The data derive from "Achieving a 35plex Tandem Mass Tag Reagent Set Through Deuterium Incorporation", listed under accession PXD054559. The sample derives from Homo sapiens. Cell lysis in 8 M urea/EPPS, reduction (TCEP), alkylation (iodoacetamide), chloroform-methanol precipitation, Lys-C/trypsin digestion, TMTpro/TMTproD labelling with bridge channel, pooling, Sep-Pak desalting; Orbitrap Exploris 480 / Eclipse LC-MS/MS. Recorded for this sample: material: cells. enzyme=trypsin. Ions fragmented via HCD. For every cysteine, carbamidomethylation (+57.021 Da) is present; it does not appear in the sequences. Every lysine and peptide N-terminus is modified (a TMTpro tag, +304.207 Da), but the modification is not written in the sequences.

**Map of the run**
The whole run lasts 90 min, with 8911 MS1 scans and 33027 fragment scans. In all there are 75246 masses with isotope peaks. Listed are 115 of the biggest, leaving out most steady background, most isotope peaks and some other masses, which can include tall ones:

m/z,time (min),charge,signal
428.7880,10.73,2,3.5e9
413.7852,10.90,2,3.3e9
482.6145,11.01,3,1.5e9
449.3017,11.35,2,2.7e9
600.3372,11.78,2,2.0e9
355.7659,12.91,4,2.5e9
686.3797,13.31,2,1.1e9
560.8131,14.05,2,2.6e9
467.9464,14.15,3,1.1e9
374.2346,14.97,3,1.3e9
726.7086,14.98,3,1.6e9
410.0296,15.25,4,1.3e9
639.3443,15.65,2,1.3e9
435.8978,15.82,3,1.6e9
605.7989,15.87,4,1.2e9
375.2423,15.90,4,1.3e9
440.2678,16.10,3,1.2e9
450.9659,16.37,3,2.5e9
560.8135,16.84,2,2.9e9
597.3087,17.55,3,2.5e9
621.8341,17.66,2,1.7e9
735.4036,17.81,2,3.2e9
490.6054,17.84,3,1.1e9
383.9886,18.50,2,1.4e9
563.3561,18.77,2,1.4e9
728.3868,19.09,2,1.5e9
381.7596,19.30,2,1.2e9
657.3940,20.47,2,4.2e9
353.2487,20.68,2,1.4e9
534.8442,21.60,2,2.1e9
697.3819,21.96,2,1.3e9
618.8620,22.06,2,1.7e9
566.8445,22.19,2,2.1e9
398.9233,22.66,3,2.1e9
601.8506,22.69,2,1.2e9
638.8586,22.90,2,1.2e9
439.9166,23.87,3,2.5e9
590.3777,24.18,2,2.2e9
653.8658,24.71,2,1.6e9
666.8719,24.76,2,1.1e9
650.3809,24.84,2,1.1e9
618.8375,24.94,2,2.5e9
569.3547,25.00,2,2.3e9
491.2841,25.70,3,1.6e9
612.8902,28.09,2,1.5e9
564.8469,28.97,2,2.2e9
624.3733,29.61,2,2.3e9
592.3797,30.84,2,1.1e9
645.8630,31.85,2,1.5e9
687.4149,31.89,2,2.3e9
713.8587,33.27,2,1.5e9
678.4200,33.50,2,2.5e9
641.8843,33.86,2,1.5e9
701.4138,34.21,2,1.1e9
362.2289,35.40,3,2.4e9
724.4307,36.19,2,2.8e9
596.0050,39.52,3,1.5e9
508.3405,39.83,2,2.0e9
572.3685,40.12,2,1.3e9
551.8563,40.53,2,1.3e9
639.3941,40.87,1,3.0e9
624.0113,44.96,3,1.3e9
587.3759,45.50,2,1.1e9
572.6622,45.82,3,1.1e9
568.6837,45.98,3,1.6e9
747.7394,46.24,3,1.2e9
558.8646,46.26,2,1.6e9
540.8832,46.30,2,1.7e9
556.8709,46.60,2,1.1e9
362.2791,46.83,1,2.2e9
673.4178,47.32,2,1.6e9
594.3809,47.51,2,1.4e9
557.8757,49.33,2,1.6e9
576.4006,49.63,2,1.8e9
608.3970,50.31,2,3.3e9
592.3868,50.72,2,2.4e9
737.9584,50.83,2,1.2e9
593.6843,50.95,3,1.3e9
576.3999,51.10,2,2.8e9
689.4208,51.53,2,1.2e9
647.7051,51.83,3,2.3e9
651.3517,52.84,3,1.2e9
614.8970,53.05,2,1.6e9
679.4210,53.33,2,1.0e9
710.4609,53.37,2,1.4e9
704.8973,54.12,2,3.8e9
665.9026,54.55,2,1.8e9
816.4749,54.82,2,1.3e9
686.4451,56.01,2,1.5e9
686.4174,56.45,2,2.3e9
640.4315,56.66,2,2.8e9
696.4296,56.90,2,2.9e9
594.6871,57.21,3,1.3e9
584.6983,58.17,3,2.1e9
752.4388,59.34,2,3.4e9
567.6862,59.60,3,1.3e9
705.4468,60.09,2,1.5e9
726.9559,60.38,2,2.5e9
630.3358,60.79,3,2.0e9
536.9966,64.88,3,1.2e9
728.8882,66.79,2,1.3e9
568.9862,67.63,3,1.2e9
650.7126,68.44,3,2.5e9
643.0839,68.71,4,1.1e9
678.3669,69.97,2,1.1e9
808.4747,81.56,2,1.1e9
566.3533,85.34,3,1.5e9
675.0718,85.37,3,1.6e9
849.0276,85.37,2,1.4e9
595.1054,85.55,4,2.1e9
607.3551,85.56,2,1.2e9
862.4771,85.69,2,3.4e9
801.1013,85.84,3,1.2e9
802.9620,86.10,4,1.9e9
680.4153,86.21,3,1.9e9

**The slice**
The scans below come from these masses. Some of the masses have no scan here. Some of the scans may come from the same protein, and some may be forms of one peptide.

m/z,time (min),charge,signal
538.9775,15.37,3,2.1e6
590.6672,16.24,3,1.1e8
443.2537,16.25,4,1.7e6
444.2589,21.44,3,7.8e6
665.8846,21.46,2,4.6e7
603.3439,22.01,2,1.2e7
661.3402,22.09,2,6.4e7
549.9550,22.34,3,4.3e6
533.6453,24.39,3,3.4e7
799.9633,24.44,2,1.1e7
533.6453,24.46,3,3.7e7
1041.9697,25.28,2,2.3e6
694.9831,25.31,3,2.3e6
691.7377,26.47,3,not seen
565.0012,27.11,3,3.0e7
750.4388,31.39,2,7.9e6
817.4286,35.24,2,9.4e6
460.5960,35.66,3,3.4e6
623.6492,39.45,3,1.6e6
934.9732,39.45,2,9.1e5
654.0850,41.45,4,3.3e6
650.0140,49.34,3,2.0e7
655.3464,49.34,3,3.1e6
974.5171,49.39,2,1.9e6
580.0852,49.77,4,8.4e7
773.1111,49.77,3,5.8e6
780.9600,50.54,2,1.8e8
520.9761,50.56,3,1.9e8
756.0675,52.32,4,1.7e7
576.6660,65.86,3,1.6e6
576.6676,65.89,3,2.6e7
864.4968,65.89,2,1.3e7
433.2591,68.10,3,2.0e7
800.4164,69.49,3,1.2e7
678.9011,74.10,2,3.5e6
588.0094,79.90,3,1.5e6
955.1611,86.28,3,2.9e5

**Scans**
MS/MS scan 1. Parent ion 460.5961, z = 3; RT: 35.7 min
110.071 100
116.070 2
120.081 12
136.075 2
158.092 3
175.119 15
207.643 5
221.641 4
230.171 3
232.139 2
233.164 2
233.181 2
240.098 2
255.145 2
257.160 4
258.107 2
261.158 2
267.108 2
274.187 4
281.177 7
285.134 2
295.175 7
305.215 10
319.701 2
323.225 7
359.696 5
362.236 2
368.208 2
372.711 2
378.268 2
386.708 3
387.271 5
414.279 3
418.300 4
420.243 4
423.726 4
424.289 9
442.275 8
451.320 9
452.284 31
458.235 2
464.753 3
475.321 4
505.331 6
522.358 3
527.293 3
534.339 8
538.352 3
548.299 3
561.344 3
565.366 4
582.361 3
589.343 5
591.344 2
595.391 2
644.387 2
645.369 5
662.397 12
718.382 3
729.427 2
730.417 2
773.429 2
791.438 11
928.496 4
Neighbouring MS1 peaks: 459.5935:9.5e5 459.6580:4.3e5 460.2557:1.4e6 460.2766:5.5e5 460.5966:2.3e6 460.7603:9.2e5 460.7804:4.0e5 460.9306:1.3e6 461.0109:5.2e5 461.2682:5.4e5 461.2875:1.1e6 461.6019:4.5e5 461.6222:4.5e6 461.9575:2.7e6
Ion assignments: {"175.119": "y1+", "274.187": "y2+", "387.271": "y3+", "534.339": "y4+", "662.397": "y5+", "791.438": "y6+", "928.496": "y7+", "464.753": "y7++", "452.284": "b1+", "589.343": "b2+", "295.175": "b2++", "718.382": "b3+", "359.696": "b3++", "423.726": "b4++", "158.092": "y1-NH3+", "257.160": "y2-NH3+", "645.369": "y5-NH3+", "773.429": "y6-H2O+", "424.289": "a1+", "561.344": "a2+", "233.164": "internal FI-CO", "240.098": "internal EQ-H2O", "258.107": "internal EQ", "261.158": "internal FI", "267.108": "internal HE", "110.071": "imm(H)", "120.081": "imm(F)", "305.215": "tag ion"}
Candidate peptides:
1. FHEQFIVR (confidence 0.99)
From: Fragile X messenger ribonucleoprotein 1 (FMR1, Q06787)

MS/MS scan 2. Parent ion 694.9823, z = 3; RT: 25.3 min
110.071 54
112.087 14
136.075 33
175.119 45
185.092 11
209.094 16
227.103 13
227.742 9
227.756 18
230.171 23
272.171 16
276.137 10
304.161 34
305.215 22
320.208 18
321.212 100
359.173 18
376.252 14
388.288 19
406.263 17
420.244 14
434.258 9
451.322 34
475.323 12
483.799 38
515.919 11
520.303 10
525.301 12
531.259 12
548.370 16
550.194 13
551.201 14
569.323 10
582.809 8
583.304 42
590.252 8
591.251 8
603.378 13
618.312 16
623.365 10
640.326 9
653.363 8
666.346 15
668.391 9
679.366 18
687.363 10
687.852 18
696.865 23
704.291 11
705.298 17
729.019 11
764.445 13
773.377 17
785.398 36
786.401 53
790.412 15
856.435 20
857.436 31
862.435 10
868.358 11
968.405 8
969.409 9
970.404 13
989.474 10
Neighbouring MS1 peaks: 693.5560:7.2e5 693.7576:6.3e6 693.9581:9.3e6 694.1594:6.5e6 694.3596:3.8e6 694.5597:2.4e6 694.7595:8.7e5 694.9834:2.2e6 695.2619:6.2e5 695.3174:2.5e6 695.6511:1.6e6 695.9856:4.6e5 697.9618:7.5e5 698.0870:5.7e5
Ion assignments: {"175.119": "y1+", "304.161": "y2+", "590.252": "y5+", "704.291": "y6+", "968.405": "y8+", "406.263": "b1+", "569.323": "b2+", "785.398": "b4+", "856.435": "b5+", "112.087": "imm(R-NH3)", "136.075": "imm(Y)", "305.215": "tag ion", "969.409": "y8+ M+1"}
Candidate peptides:
1. TYTDAMQTYNGNDER (confidence 0.99)
From: Tetraspanin-7 (TSPAN7, P41732)

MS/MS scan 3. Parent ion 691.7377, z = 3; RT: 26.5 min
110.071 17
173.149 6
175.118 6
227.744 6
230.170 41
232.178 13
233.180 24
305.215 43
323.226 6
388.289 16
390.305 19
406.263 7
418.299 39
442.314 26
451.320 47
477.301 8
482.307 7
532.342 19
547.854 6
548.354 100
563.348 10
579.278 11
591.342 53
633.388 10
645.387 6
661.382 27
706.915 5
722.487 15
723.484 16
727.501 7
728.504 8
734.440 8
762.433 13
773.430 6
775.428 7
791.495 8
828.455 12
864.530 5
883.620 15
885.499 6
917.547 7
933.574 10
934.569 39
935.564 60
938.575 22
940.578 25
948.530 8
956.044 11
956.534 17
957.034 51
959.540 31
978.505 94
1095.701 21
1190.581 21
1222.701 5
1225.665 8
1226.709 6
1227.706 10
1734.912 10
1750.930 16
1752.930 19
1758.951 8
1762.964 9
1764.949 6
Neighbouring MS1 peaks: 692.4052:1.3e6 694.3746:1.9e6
Ion assignments: {"451.320": "y1+", "883.620": "y2+", "442.314": "y2++", "1095.701": "y4+", "548.354": "y4++", "706.915": "y7++", "828.455": "y9++", "418.299": "b1+", "532.342": "b2+", "661.382": "b3+", "762.433": "b4+", "978.505": "b6+", "1190.581": "b8+", "390.305": "a1+", "633.388": "a3+", "734.440": "a4+", "645.387": "internal PDK", "305.215": "tag ion"}
Candidate peptides:
1. LNETTDPDKK (confidence 0.99)
From: Cysteine--tRNA ligase, cytoplasmic (CARS1, P49589)

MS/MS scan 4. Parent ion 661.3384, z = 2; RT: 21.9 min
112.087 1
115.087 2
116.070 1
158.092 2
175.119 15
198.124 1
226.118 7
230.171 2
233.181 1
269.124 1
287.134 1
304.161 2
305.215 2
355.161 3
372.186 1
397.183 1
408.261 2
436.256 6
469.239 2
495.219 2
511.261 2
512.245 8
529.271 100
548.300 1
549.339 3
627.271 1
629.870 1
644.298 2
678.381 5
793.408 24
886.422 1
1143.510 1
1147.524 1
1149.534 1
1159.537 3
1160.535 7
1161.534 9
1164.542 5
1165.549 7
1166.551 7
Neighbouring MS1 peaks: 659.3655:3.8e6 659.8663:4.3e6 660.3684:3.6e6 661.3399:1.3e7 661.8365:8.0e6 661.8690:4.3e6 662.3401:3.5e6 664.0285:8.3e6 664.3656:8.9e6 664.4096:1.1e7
Ion assignments: {"175.119": "y1+", "304.161": "y2+", "529.271": "y4+", "644.298": "y5+", "886.422": "y7+", "436.256": "b1+", "549.339": "b2+", "678.381": "b3+", "793.408": "b4+", "158.092": "y1-NH3+", "287.134": "y2-NH3+", "511.261": "y4-H2O+", "512.245": "y4-NH3+", "627.271": "y5-NH3+", "408.261": "a1+", "198.124": "internal PQ-CO", "226.118": "internal PQ", "355.161": "internal PQE", "112.087": "imm(R-NH3)", "305.215": "tag ion"}
Candidate peptides:
1. MLEDPQER (confidence 0.99)
From: Probable ATP-dependent RNA helicase DDX23 (DDX23, Q9BUQ8)

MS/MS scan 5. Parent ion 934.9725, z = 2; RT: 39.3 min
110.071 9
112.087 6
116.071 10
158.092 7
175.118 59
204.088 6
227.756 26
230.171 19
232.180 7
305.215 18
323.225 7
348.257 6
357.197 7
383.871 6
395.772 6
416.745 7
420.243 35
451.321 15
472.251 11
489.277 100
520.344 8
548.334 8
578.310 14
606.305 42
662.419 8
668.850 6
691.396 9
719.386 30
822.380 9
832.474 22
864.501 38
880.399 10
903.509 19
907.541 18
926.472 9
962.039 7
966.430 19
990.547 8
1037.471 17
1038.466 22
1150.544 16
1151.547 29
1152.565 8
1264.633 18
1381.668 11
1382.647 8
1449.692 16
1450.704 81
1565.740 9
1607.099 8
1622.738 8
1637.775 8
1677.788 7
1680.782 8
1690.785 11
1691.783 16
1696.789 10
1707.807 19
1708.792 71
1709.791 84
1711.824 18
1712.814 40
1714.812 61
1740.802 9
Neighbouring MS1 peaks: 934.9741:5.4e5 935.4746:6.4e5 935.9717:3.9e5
Ion assignments: {"175.118": "y1+", "489.277": "y4+", "822.380": "y7+", "966.430": "y9+", "1037.471": "y10+", "1150.544": "y11+", "1449.692": "y14+", "420.243": "b1+", "606.305": "b3+", "719.386": "b4+", "832.474": "b5+", "903.509": "b6+", "990.547": "b7+", "158.092": "y1-NH3+", "472.251": "y4-NH3+", "1677.788": "b14-NH3+", "578.310": "a3+", "691.396": "a4+", "926.472": "precursor-NH3++", "112.087": "imm(R-NH3)", "305.215": "tag ion"}
Candidate peptides:
1. DGEILASGSMDNTVR (confidence 0.99)
From: Transcription initiation factor TFIID subunit 5 (TAF5, Q15542)

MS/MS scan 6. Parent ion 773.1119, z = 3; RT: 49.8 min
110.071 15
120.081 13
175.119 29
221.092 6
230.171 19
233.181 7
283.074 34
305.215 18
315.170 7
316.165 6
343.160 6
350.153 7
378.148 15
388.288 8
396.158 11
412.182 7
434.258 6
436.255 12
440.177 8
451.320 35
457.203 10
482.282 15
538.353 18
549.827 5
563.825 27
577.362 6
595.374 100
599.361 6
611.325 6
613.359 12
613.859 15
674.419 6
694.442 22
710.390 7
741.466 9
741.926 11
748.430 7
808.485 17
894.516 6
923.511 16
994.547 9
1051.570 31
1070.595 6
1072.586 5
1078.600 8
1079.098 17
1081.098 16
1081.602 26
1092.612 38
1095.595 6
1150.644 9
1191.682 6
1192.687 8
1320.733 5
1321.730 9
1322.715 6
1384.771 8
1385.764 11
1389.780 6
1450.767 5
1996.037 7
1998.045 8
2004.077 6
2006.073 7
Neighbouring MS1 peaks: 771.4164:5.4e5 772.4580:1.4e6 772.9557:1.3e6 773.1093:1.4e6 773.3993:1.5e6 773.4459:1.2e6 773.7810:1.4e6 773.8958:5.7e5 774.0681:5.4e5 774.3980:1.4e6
Ion assignments: {"175.119": "y1+", "482.282": "y4+", "611.325": "y5+", "710.390": "y6+", "894.516": "y8+", "1092.612": "y10+", "1191.682": "y11+", "1320.733": "y12+", "436.255": "b1+", "563.825": "b4++", "613.359": "b5++", "110.071": "imm(H)", "305.215": "tag ion", "613.859": "b5++ M+1", "1192.687": "y11+ M+1"}
Candidate peptides:
1. MKEEVPTALVEAHVR (confidence 0.99)
From: SWI/SNF complex subunit SMARCC2 (SMARCC2, Q8TAQ2)

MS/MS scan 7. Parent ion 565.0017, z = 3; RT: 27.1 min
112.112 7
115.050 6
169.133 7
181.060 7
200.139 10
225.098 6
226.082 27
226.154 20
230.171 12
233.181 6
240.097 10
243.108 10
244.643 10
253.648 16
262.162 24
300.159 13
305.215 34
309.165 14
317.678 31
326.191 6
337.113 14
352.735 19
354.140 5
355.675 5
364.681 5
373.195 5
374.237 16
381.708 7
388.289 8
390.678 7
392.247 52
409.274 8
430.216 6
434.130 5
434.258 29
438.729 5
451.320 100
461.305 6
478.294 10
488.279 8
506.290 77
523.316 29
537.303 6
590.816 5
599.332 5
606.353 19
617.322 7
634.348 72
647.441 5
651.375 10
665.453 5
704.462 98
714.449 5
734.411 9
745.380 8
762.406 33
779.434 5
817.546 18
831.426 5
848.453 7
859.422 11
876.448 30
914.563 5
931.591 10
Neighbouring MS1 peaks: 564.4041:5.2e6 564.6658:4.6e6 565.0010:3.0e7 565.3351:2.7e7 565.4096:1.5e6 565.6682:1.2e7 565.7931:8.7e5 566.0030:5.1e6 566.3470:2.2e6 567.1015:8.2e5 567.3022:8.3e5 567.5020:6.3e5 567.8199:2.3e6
Ion assignments: {"451.320": "y1+", "647.441": "y3+", "704.462": "y4+", "352.735": "y4++", "817.546": "y5+", "409.274": "y5++", "931.591": "y6+", "651.375": "y9++", "392.247": "b1+", "506.290": "b2+", "634.348": "b3+", "762.406": "b4+", "876.448": "b5+", "914.563": "y6-NH3+", "488.279": "b2-H2O+", "617.322": "b3-NH3+", "745.380": "b4-NH3+", "859.422": "b5-NH3+", "478.294": "a2+", "606.353": "a3+", "734.411": "a4+", "848.453": "a5+", "243.108": "internal NQ", "305.215": "tag ion"}
Candidate peptides:
1. SNQQNLGT[Dehydrated]IK (confidence 0.85)
From: Ribonucleoside-diphosphate reductase large subunit (RRM1, P23921)

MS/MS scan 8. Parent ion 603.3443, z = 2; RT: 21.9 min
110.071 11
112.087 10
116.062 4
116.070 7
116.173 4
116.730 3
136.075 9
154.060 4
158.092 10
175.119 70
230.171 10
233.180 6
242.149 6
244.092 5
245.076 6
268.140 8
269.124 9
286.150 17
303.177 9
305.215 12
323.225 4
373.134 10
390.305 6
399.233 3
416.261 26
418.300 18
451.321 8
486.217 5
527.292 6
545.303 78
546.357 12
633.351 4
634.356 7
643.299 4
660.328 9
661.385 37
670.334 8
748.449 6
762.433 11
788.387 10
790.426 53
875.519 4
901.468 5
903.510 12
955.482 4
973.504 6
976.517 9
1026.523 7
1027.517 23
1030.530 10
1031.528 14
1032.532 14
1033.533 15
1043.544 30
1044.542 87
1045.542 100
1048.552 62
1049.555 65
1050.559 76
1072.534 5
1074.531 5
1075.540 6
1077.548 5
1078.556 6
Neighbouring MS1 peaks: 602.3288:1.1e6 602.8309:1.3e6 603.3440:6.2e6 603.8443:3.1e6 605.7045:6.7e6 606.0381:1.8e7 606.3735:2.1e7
Ion assignments: {"175.119": "y1+", "303.177": "y2+", "416.261": "y3+", "545.303": "y4+", "660.328": "y5+", "788.387": "y6+", "418.300": "b1+", "546.357": "b2+", "661.385": "b3+", "790.426": "b4+", "903.510": "b5+", "158.092": "y1-NH3+", "286.150": "y2-NH3+", "399.233": "y3-NH3+", "527.292": "y4-H2O+", "643.299": "y5-NH3+", "390.305": "a1+", "762.433": "a4+", "875.519": "a5+", "373.134": "internal QDE", "486.217": "internal QDEI", "112.087": "imm(R-NH3)", "305.215": "tag ion"}
Candidate peptides:
1. LQDEIQR (confidence 0.99)
From: Cingulin (CGN, Q9P2M7) (or a close relative)

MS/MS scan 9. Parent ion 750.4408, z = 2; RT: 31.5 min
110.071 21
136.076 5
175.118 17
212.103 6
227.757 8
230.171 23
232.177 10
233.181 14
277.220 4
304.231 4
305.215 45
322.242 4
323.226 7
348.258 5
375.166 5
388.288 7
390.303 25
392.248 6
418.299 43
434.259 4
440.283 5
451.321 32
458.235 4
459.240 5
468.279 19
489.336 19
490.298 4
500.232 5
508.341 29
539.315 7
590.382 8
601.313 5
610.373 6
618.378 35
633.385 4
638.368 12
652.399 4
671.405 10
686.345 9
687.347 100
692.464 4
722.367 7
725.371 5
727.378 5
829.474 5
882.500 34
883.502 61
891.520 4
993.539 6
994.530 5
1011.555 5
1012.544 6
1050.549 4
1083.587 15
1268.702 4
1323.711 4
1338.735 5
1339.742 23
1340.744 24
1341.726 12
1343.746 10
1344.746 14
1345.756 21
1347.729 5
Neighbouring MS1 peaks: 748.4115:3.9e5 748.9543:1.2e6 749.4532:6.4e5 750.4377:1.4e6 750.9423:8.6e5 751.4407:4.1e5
Ion assignments: {"451.321": "y1+", "508.341": "y2+", "671.405": "y3+", "882.500": "y5+", "418.299": "b1+", "489.336": "b2+", "618.378": "b3+", "829.474": "b5+", "993.539": "y6-H2O+", "390.303": "a1+", "590.382": "a3+", "375.166": "internal PNY", "136.076": "imm(Y)", "305.215": "tag ion"}
Candidate peptides:
1. IAEPNYGK (confidence 0.99)
From: Ribonucleoside-diphosphate reductase large subunit (RRM1, P23921)

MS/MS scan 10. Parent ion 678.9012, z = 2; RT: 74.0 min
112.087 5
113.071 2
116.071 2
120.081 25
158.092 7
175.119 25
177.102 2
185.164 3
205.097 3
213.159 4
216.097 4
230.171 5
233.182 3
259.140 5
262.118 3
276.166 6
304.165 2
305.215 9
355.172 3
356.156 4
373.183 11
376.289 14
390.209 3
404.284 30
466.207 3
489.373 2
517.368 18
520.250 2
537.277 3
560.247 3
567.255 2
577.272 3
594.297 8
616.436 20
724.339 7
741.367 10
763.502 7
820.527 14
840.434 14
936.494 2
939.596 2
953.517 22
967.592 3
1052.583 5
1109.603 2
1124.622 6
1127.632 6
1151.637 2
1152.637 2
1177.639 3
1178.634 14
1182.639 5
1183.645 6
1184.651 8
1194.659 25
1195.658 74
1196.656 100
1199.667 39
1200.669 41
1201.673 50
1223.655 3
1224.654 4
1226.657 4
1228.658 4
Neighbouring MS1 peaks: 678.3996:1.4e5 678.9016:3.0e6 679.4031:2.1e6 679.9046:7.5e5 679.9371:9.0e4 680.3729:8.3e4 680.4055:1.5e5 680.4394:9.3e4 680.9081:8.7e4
Ion assignments: {"175.119": "y1+", "276.166": "y2+", "390.209": "y3+", "537.277": "y4+", "594.297": "y5+", "741.367": "y6+", "840.434": "y7+", "953.517": "y8+", "404.284": "b1+", "517.368": "b2+", "616.436": "b3+", "763.502": "b4+", "820.527": "b5+", "967.592": "b6+", "158.092": "y1-NH3+", "259.140": "y2-NH3+", "373.183": "y3-NH3+", "520.250": "y4-NH3+", "577.272": "y5-NH3+", "724.339": "y6-NH3+", "936.494": "y8-NH3+", "376.289": "a1+", "489.373": "a2+", "939.596": "a6+", "304.165": "internal VFG", "466.207": "internal FGFN", "112.087": "imm(R-NH3)", "120.081": "imm(F)", "305.215": "tag ion"}
Candidate peptides:
1. VIVFGFNTR (confidence 0.99)
From: DDB1- and CUL4-associated factor 15 (DCAF15, Q66K64)

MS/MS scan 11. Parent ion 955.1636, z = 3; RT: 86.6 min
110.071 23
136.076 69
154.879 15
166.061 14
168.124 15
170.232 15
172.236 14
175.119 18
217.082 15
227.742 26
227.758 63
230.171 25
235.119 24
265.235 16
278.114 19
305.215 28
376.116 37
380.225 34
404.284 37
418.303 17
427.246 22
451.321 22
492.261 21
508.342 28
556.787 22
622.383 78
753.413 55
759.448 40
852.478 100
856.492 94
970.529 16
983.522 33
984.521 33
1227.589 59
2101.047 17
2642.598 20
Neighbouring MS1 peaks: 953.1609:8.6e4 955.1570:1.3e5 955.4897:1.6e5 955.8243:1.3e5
Ion assignments: {"451.321": "y1+", "508.342": "y2+", "622.383": "y3+", "759.448": "y4+", "380.225": "y4++", "856.492": "y5+", "970.529": "y6+", "404.284": "b1+", "753.413": "b4+", "852.478": "b5+", "983.522": "b6+", "1227.589": "b8+", "235.119": "internal PH", "278.114": "internal YN", "376.116": "internal MED", "110.071": "imm(H)", "136.076": "imm(Y)", "305.215": "tag ion", "984.521": "b6+ M+1"}
Candidate peptides:
1. VFSDVMEDLYNYINPHNGK (confidence 0.90)
From: Ribonucleoside-diphosphate reductase large subunit (RRM1, P23921)

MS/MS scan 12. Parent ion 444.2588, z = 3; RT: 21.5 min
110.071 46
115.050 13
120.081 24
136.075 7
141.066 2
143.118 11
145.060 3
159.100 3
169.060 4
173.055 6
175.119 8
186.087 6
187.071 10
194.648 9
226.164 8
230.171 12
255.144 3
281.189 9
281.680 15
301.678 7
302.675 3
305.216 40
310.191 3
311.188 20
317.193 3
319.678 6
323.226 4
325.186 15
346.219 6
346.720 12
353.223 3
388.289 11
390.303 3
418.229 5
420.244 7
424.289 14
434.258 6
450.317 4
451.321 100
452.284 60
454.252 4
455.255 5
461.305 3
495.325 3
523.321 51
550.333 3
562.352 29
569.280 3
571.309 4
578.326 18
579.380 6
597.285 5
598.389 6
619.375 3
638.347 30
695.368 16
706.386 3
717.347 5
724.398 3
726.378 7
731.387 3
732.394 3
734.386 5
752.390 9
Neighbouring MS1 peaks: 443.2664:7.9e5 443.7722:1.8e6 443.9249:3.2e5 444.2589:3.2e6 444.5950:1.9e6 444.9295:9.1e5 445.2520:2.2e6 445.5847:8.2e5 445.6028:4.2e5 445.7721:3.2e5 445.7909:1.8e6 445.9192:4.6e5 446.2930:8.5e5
Ion assignments: {"451.321": "y1+", "226.164": "y1++", "579.380": "y2+", "452.284": "b1+", "523.321": "b2+", "638.347": "b3+", "695.368": "b4+", "752.390": "b5+", "562.352": "y2-NH3+", "281.680": "y2-NH3++", "619.375": "y3-NH3+", "310.191": "y3-NH3++", "734.386": "b5-H2O+", "424.289": "a1+", "495.325": "a2+", "724.398": "a5+", "115.050": "internal GG", "145.060": "internal DG-CO", "173.055": "internal DG", "186.087": "internal GQ", "187.071": "internal AD", "120.081": "imm(F)", "305.216": "tag ion"}
Candidate peptides:
1. FADGGQK (confidence 0.99)
From: RNA-binding motif, single-stranded-interacting protein 1 (RBMS1, P29558) (or a close relative)

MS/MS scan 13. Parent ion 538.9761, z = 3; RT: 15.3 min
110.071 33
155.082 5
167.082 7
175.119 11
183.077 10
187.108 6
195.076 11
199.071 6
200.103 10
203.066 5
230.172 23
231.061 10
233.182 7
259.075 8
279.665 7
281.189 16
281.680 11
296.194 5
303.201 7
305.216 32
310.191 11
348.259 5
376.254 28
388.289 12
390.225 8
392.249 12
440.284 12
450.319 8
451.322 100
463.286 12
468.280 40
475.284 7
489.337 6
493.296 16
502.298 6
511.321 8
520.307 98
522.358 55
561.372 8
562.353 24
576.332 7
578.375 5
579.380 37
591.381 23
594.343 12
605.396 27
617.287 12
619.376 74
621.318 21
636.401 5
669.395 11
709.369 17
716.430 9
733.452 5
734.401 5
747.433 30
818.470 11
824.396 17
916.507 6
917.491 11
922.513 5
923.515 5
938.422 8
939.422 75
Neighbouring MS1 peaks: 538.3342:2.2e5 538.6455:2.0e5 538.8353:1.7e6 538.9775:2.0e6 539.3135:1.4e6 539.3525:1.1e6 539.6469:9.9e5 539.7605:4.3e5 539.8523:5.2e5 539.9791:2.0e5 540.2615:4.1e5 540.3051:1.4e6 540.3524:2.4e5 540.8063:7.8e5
Ion assignments: {"451.322": "y1+", "522.358": "y2+", "669.395": "y3+", "376.254": "b1+", "463.286": "b2+", "520.307": "b3+", "619.376": "b4+", "747.433": "b5+", "818.470": "b6+", "605.396": "y3-CH4SO+", "733.452": "y4-CH4SO+", "502.298": "b3-H2O+", "348.259": "a1+", "591.381": "a4+", "305.216": "tag ion"}
Candidate peptides:
1. ASGVQAQM[Oxidation]AK (confidence 0.99)
From: RNA-binding motif, single-stranded-interacting protein 1 (RBMS1, P29558) (or a close relative)

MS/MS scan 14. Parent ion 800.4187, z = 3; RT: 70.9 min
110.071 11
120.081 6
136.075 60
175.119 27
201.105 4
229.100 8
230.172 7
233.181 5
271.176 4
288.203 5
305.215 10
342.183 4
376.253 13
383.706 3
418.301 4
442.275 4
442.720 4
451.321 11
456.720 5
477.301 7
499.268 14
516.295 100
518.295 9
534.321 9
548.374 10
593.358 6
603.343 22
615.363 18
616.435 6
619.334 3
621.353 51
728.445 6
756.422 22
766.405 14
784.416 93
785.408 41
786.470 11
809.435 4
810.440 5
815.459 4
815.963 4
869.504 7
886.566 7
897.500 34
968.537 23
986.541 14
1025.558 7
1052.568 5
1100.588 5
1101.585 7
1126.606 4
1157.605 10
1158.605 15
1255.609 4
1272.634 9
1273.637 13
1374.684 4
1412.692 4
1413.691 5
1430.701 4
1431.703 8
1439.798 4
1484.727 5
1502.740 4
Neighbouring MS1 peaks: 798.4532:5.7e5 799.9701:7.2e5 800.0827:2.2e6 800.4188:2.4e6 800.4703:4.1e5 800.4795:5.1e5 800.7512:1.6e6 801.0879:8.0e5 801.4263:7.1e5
Ion assignments: {"175.119": "y1+", "288.203": "y2+", "516.295": "y4+", "615.363": "y5+", "728.445": "y6+", "986.541": "y9+", "1100.588": "y10+", "1157.605": "y11+", "1272.634": "y12+", "1430.701": "y14+", "376.253": "b1+", "477.301": "b2+", "534.321": "b3+", "621.353": "b4+", "784.416": "b5+", "897.500": "b6+", "968.537": "b7+", "1025.558": "b8+", "1126.606": "b9+", "1412.692": "b12+", "271.176": "y2-NH3+", "499.268": "y4-NH3+", "1255.609": "y12-NH3+", "1413.691": "y14-NH3+", "1484.727": "y15-NH3+", "603.343": "b4-H2O+", "766.405": "b5-H2O+", "593.358": "a4+", "756.422": "a5+", "869.504": "a6+", "201.105": "internal PM-CO", "229.100": "internal PM", "342.183": "internal PML", "136.075": "imm(Y)", "305.215": "tag ion", "1101.585": "y10+ M+1", "1158.605": "y11+ M+1", "1273.637": "y12+ M+1", "1431.703": "y14+ M+1"}
Candidate peptides:
1. ATGSYIAGTN[Deamidated]GNSNGLVPMLR at M+1 (confidence 0.70)
2. ATGSYIAGTNGN[Deamidated]SNGLVPMLR at M+1 (confidence 0.20)
From: Ribonucleoside-diphosphate reductase large subunit (RRM1, P23921)

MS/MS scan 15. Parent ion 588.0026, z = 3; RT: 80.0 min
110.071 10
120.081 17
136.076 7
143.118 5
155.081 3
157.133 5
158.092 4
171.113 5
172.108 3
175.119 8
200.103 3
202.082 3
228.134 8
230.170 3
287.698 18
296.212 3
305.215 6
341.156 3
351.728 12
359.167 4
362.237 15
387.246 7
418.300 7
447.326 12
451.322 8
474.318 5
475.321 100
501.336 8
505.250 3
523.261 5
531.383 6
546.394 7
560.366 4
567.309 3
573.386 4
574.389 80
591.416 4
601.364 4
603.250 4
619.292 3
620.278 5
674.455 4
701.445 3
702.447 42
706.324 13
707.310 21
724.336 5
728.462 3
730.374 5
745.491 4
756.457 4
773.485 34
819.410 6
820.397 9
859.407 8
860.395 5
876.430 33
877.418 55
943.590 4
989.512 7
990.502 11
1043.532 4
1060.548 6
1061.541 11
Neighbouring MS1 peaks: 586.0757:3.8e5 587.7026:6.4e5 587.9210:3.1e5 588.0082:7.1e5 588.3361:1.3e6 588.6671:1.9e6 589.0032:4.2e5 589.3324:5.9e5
Ion assignments: {"175.119": "y1+", "523.261": "y4+", "706.324": "y6+", "819.410": "y7+", "876.430": "y8+", "989.512": "y9+", "1060.548": "y10+", "362.237": "b1+", "475.321": "b2+", "574.389": "b3+", "702.447": "b4+", "773.485": "b5+", "943.590": "b7+", "158.092": "y1-NH3+", "359.167": "y3-NH3+", "505.250": "y4-H2O+", "619.292": "y5-H2O+", "620.278": "y5-NH3+", "859.407": "y8-NH3+", "1043.532": "y10-NH3+", "756.457": "b5-NH3+", "447.326": "a2+", "546.394": "a3+", "674.455": "a4+", "745.491": "a5+", "143.118": "internal LG-CO", "171.113": "internal LG", "172.108": "internal QA-CO", "200.103": "internal QA", "202.082": "internal NS", "228.134": "internal VQ", "120.081": "imm(F)", "305.215": "tag ion"}
Candidate peptides:
1. GLVQALGLS[Dehydrated]NFNSR (confidence 0.50)
From: Aldo-keto reductase family 1 member A1 (AKR1A1, P14550), if the peptide is right

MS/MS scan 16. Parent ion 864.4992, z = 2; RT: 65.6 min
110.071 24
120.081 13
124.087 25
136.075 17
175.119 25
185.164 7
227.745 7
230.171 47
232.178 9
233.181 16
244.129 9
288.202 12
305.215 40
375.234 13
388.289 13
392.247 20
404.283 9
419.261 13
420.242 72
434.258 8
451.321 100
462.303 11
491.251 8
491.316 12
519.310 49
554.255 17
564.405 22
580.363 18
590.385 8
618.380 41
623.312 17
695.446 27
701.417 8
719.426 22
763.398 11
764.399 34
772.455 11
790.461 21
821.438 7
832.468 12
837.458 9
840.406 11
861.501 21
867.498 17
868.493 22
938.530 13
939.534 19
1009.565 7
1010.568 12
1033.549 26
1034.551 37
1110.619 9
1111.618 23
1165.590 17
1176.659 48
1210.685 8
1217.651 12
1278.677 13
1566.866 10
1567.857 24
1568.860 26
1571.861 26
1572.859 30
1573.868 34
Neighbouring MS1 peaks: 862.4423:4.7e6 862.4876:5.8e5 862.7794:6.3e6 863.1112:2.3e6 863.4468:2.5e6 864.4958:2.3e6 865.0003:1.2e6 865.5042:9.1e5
Ion assignments: {"451.321": "y1+", "564.405": "y2+", "695.446": "y3+", "867.498": "y5+", "938.530": "y6+", "1009.565": "y7+", "1110.619": "y8+", "420.242": "b1+", "519.310": "b2+", "618.380": "b3+", "719.426": "b4+", "790.461": "b5+", "861.501": "b6+", "1033.549": "b8+", "701.417": "b4-H2O+", "772.455": "b5-H2O+", "392.247": "a1+", "491.316": "a2+", "590.385": "a3+", "244.129": "internal TAA", "305.215": "tag ion"}
Candidate peptides:
1. DVVTAAGDMLK (confidence 0.99)
From: Prosaposin (PSAP, P07602)

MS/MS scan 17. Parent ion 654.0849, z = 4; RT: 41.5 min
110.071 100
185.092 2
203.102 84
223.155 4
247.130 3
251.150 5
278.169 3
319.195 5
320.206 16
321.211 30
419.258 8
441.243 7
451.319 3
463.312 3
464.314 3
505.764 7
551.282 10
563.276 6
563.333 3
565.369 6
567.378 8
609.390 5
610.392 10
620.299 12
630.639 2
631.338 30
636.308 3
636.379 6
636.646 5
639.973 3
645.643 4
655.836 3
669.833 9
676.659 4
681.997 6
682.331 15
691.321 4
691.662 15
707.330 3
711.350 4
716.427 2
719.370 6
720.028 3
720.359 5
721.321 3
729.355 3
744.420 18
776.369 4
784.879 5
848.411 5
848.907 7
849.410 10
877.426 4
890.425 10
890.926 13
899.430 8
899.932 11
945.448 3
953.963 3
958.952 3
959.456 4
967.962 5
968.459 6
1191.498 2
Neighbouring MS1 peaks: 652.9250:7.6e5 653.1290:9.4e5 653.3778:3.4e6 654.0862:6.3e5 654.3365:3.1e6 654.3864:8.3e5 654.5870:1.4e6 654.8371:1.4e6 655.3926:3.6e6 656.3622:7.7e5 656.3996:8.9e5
Ion assignments: {"203.102": "y2+", "419.258": "b1+", "631.338": "b3+", "744.420": "b4+", "441.243": "b5++", "505.764": "b6++", "563.276": "b7++", "620.299": "b8++", "669.833": "b9++", "720.359": "b10++", "784.879": "b11++", "848.907": "b12++", "899.430": "b13++", "967.962": "b14++", "645.643": "b14+++", "185.092": "y2-H2O+", "711.350": "b10-H2O++", "776.369": "b11-NH3++", "890.425": "b13-H2O++", "890.926": "b13-NH3++", "958.952": "b14-H2O++", "959.456": "b14-NH3++", "716.427": "a4+", "223.155": "internal LH-CO", "251.150": "internal LH", "110.071": "imm(H)", "849.410": "b12++ M+1", "899.932": "b13++ M+1", "968.459": "b14++ M+1"}
Candidate peptides:
1. NPDLHEDNVTEQTHHIIIPS (confidence 0.99)
From: SWI/SNF complex subunit SMARCC2 (SMARCC2, Q8TAQ2)

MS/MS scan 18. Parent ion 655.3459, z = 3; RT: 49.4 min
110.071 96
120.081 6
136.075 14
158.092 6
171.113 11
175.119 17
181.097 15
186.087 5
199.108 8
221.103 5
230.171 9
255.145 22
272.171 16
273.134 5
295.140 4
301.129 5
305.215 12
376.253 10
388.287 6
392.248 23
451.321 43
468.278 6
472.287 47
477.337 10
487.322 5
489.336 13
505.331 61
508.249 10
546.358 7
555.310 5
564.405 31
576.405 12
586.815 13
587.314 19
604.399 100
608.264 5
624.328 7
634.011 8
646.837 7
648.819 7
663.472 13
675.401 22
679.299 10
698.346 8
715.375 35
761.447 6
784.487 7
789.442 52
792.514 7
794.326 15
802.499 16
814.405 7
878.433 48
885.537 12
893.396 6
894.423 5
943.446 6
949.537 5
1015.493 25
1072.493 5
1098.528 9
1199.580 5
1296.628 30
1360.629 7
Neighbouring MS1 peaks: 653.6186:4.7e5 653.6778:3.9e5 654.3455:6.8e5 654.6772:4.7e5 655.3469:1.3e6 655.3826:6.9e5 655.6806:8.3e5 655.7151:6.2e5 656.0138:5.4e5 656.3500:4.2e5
Ion assignments: {"175.119": "y1+", "272.171": "y2+", "472.287": "y4+", "587.314": "y5+", "715.375": "y6+", "878.433": "y7+", "1015.493": "y8+", "508.249": "y8++", "1360.629": "y11+", "392.248": "b1+", "505.331": "b2+", "604.399": "b3+", "802.499": "b5+", "949.537": "b6+", "158.092": "y1-NH3+", "255.145": "y2-NH3+", "698.346": "y6-NH3+", "1098.528": "y9-CH4SO+", "1199.580": "y10-CH4SO+", "1296.628": "y11-CH4SO+", "487.322": "b2-H2O+", "784.487": "b5-H2O+", "885.537": "b6-CH4SO+", "477.337": "a2+", "576.405": "a3+", "634.011": "precursor-CH4SO+++", "171.113": "internal PT-CO", "181.097": "internal PT-H2O", "199.108": "internal PT", "273.134": "internal HY-CO", "301.129": "internal HY", "110.071": "imm(H)", "136.075": "imm(Y)", "305.215": "tag ion"}
Candidate peptides:
1. SIVPTM[Oxidation]HYQDSLPR (confidence 0.99)
From: Carnitine O-palmitoyltransferase 2, mitochondrial (CPT2, P23786)

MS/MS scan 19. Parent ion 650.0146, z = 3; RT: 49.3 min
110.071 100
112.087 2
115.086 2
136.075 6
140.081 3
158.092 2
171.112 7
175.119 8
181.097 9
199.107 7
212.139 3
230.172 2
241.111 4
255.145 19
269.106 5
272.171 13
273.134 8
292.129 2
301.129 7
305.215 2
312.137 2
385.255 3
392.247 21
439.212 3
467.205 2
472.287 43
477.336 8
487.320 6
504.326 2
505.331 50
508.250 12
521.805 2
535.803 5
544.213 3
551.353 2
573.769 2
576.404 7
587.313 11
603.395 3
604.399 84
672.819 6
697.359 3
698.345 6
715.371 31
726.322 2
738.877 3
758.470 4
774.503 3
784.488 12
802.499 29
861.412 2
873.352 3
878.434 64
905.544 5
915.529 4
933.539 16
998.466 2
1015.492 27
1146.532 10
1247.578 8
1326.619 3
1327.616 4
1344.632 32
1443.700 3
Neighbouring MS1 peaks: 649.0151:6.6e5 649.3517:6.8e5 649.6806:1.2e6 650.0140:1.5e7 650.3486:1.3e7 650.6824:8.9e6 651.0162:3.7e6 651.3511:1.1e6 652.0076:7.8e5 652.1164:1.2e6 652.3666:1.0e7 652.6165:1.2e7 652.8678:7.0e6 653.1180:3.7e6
Relative to scan 18, the neutral mass is about 15.99 Da lighter. The peaks in common include that scan's y1+, y2+, y4+, y5+, y6+, y7+, y8+ and y8++. Shifted by that mass: that scan's b6+ to 933.539, y11+ to 1344.632.
Ion assignments: {"175.119": "y1+", "272.171": "y2+", "385.255": "y3+", "472.287": "y4+", "587.313": "y5+", "715.371": "y6+", "878.434": "y7+", "1015.492": "y8+", "508.250": "y8++", "1146.532": "y9+", "573.769": "y9++", "1247.578": "y10+", "1344.632": "y11+", "672.819": "y11++", "1443.700": "y12+", "392.247": "b1+", "505.331": "b2+", "604.399": "b3+", "802.499": "b5+", "933.539": "b6+", "535.803": "b7++", "738.877": "b10++", "158.092": "y1-NH3+", "255.145": "y2-NH3+", "697.359": "y6-H2O+", "698.345": "y6-NH3+", "861.412": "y7-NH3+", "998.466": "y8-NH3+", "1326.619": "y11-H2O+", "1327.616": "y11-NH3+", "487.320": "b2-H2O+", "784.488": "b5-H2O+", "915.529": "b6-H2O+", "477.336": "a2+", "576.404": "a3+", "774.503": "a5+", "905.544": "a6+", "171.112": "internal PT-CO", "181.097": "internal PT-H2O", "199.107": "internal PT", "241.111": "internal MH-CO", "269.106": "internal MH", "273.134": "internal HY-CO", "292.129": "internal YQ", "301.129": "internal HY", "467.205": "internal PTMH", "544.213": "internal HYQD", "110.071": "imm(H)", "112.087": "imm(R-NH3)", "136.075": "imm(Y)", "305.215": "tag ion"}
Candidate peptides:
1. SIVPTMHYQDSLPR (confidence 0.99)
From: Carnitine O-palmitoyltransferase 2, mitochondrial (CPT2, P23786)

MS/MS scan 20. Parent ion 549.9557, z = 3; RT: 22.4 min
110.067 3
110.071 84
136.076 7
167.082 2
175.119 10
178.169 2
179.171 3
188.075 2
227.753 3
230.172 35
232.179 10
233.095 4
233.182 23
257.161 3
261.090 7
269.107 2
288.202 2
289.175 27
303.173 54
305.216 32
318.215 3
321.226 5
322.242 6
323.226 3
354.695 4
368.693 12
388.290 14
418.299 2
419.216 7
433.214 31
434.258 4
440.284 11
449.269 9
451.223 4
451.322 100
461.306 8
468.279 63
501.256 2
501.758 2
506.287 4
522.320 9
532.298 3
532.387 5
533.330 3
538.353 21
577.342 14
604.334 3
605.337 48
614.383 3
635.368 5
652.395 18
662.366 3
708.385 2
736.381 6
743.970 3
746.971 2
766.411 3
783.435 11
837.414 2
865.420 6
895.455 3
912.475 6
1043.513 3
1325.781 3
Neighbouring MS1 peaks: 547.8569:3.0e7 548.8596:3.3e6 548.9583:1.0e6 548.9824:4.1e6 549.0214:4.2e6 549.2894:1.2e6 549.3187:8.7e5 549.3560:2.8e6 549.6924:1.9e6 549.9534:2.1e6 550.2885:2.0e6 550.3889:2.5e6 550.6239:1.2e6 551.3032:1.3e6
Ion assignments: {"451.322": "y1+", "538.353": "y2+", "652.395": "y3+", "783.435": "y4+", "912.475": "y5+", "1043.513": "y6+", "468.279": "b1+", "605.337": "b2+", "303.173": "b2++", "736.381": "b3+", "368.693": "b3++", "865.420": "b4+", "433.214": "b4++", "635.368": "y3-NH3+", "766.411": "y4-NH3+", "895.455": "y5-NH3+", "440.284": "a1+", "577.342": "a2+", "708.385": "a3+", "233.095": "internal ME-CO", "261.090": "internal ME", "269.107": "internal HM", "110.071": "imm(H)", "136.076": "imm(Y)", "305.216": "tag ion"}
Candidate peptides:
1. YHMEMNSK (confidence 0.99)
From: Oxysterol-binding protein-related protein 10 (OSBPL10, Q9BXB5)

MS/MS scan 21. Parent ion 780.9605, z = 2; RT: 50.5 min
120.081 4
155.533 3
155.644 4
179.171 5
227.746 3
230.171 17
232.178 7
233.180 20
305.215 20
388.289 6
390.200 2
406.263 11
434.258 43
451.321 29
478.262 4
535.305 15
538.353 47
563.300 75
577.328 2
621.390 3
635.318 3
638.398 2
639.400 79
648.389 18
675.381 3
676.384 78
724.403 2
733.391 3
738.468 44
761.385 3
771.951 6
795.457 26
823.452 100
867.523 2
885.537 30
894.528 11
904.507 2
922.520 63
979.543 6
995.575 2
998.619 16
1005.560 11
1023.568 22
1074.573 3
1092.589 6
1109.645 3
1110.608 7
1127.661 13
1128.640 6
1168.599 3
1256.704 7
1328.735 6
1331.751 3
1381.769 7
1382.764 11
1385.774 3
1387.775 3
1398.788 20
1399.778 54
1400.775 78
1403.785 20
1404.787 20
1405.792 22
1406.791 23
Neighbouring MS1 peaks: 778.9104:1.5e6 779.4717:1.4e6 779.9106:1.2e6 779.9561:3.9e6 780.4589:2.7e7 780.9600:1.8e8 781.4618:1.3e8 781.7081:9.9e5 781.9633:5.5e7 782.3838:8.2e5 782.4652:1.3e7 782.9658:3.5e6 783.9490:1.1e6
Ion assignments: {"451.321": "y1+", "538.353": "y2+", "639.400": "y3+", "738.468": "y4+", "885.537": "y5+", "998.619": "y6+", "1127.661": "y7+", "434.258": "b1+", "563.300": "b2+", "676.384": "b3+", "823.452": "b4+", "922.520": "b5+", "1023.568": "b6+", "1110.608": "b7+", "621.390": "y3-H2O+", "867.523": "y5-H2O+", "1109.645": "y7-H2O+", "904.507": "b5-H2O+", "1005.560": "b6-H2O+", "1092.589": "b7-H2O+", "406.263": "a1+", "535.305": "a2+", "648.389": "a3+", "795.457": "a4+", "894.528": "a5+", "995.575": "a6+", "771.951": "precursor-H2O++", "390.200": "internal ELF", "120.081": "imm(F)", "305.215": "tag ion"}
Candidate peptides:
1. EELFVTSK (confidence 0.99)
From: Aldo-keto reductase family 1 member A1 (AKR1A1, P14550)

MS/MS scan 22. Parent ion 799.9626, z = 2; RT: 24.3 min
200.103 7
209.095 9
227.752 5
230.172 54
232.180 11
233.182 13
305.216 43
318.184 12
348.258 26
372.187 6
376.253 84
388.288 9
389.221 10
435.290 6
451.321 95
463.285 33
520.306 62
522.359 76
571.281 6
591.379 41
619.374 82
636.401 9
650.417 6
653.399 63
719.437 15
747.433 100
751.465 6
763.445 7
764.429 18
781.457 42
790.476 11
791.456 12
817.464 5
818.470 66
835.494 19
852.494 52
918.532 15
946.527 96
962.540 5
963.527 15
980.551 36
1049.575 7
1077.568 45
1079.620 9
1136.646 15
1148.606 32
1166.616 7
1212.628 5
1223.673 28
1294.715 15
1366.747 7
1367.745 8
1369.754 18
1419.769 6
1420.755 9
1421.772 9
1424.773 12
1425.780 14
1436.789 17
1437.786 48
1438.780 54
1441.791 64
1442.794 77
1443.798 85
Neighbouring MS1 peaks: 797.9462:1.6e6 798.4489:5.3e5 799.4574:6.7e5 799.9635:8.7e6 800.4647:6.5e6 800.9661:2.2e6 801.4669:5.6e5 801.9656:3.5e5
Against scan 13, this peptide measures about 16.00 Da lighter. Shared peaks include scan 13's b1+, b2+, b3+, b4+, b5+, b6+, y1+ and y2+. Moved by the same mass: that scan's y3+ to 653.399.
Ion assignments: {"451.321": "y1+", "522.359": "y2+", "653.399": "y3+", "781.457": "y4+", "852.494": "y5+", "980.551": "y6+", "1079.620": "y7+", "1136.646": "y8+", "1223.673": "y9+", "376.253": "b1+", "463.285": "b2+", "520.306": "b3+", "619.374": "b4+", "747.433": "b5+", "818.470": "b6+", "946.527": "b7+", "1077.568": "b8+", "1148.606": "b9+", "763.445": "y4-H2O+", "764.429": "y4-NH3+", "963.527": "y6-NH3+", "348.258": "a1+", "435.290": "a2+", "591.379": "a4+", "719.437": "a5+", "790.476": "a6+", "918.532": "a7+", "1049.575": "a8+", "791.456": "precursor-NH3++", "200.103": "internal QA", "372.187": "internal SGVQ", "305.216": "tag ion"}
Candidate peptides:
1. ASGVQAQMAK (confidence 0.99)
From: RNA-binding motif, single-stranded-interacting protein 1 (RBMS1, P29558) (or a close relative)

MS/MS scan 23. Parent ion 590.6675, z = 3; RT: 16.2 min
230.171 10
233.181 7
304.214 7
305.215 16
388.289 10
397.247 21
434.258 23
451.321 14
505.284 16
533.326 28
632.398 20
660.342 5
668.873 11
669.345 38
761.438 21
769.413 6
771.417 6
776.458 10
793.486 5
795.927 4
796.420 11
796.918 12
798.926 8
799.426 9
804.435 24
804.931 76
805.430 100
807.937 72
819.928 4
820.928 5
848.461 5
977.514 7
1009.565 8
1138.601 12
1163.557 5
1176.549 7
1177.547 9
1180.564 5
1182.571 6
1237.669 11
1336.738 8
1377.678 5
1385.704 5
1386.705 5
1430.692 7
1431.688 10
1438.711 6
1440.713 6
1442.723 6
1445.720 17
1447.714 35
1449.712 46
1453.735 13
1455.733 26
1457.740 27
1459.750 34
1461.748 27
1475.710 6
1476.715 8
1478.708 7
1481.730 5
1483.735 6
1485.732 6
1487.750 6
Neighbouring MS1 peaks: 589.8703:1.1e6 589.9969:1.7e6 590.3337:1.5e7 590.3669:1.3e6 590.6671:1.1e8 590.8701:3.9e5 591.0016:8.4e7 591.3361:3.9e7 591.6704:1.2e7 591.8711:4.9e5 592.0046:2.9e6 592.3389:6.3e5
Ion assignments: {"451.321": "y1+", "304.214": "y2++", "793.486": "y4+", "397.247": "y4++", "1009.565": "y6+", "505.284": "y6++", "1138.601": "y7+", "1237.669": "y8+", "1336.738": "y9+", "668.873": "y9++", "434.258": "b1+", "533.326": "b2+", "632.398": "b3+", "761.438": "b4+", "977.514": "b6+", "660.342": "b9++", "776.458": "y4-NH3+", "305.215": "tag ion"}
Candidate peptides:
1. EVVESEGERK (confidence 0.99)
From: SWI/SNF complex subunit SMARCC2 (SMARCC2, Q8TAQ2)

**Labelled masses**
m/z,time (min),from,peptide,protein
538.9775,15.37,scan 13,ASGVQAQM[Oxidation]AK,RBMS1 (or a close relative)
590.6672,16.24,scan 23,EVVESEGERK,SMARCC2
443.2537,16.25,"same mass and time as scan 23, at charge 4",EVVESEGERK,SMARCC2
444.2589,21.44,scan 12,FADGGQK,RBMS1 (or a close relative)
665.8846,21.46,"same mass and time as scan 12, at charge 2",FADGGQK,RBMS1 (or a close relative)
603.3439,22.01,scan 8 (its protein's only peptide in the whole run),LQDEIQR,CGN (or a close relative) (rests on one peptide)
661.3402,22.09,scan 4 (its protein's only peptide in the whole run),MLEDPQER,DDX23 (rests on one peptide)
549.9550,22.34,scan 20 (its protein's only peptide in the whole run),YHMEMNSK,OSBPL10 (rests on one peptide)
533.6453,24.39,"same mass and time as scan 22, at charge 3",ASGVQAQMAK,RBMS1 (or a close relative)
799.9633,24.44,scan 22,ASGVQAQMAK,RBMS1 (or a close relative)
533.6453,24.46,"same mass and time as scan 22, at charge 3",ASGVQAQMAK,RBMS1 (or a close relative)
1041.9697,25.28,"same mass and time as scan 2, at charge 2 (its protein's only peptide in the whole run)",TYTDAMQTYNGNDER,TSPAN7 (rests on one peptide)
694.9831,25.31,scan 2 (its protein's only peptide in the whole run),TYTDAMQTYNGNDER,TSPAN7 (rests on one peptide)
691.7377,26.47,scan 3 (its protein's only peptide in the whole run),LNETTDPDKK,CARS1 (rests on one peptide)
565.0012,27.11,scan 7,SNQQNLGT[Dehydrated]IK,RRM1
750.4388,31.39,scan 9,IAEPNYGK,RRM1
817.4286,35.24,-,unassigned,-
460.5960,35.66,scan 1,FHEQFIVR,FMR1
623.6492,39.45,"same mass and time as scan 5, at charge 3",DGEILASGSMDNTVR,TAF5
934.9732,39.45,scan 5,DGEILASGSMDNTVR,TAF5
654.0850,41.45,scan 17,NPDLHEDNVTEQTHHIIIPS,SMARCC2
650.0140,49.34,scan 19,SIVPTMHYQDSLPR,CPT2
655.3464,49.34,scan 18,SIVPTM[Oxidation]HYQDSLPR,CPT2
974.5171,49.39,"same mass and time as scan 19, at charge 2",SIVPTMHYQDSLPR,CPT2
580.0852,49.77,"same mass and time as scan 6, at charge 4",MKEEVPTALVEAHVR,SMARCC2
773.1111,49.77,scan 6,MKEEVPTALVEAHVR,SMARCC2
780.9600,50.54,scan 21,EELFVTSK,AKR1A1
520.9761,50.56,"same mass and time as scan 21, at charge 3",EELFVTSK,AKR1A1
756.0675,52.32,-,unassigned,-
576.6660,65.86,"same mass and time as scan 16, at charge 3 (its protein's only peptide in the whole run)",DVVTAAGDMLK,PSAP (rests on one peptide)
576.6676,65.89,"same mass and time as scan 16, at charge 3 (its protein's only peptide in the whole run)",DVVTAAGDMLK,PSAP (rests on one peptide)
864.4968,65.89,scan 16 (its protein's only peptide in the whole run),DVVTAAGDMLK,PSAP (rests on one peptide)
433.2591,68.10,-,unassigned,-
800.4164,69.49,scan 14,ATGSYIAGTN[Deamidated]GNSNGLVPMLR at M+1 (uncertain),RRM1
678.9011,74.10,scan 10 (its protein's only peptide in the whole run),VIVFGFNTR,DCAF15 (rests on one peptide)
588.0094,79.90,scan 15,GLVQALGLS[Dehydrated]NFNSR (uncertain),"AKR1A1, if the peptide is right"
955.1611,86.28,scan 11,VFSDVMEDLYNYINPHNGK,RRM1

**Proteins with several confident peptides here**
- Scans 6, 17 and 23: 3 peptides of SWI/SNF complex subunit SMARCC2 (SMARCC2, Q8TAQ2). These scans cover residues 409-428, 703-717 and 837-846 of its 1214 residues.
- Scans 7, 9, 11 and 14: 4 peptides of Ribonucleoside-diphosphate reductase large subunit (RRM1, P23921). These scans cover residues 93-111, 257-277, 415-424 and 712-719 of its 792 residues.
- Scans 12, 13 and 22: 2 peptides of RNA-binding motif, single-stranded-interacting protein 1 (RBMS1, P29558). These scans cover residues 125-134 and 223-229 of its 406 residues. Each could also come from a close relative.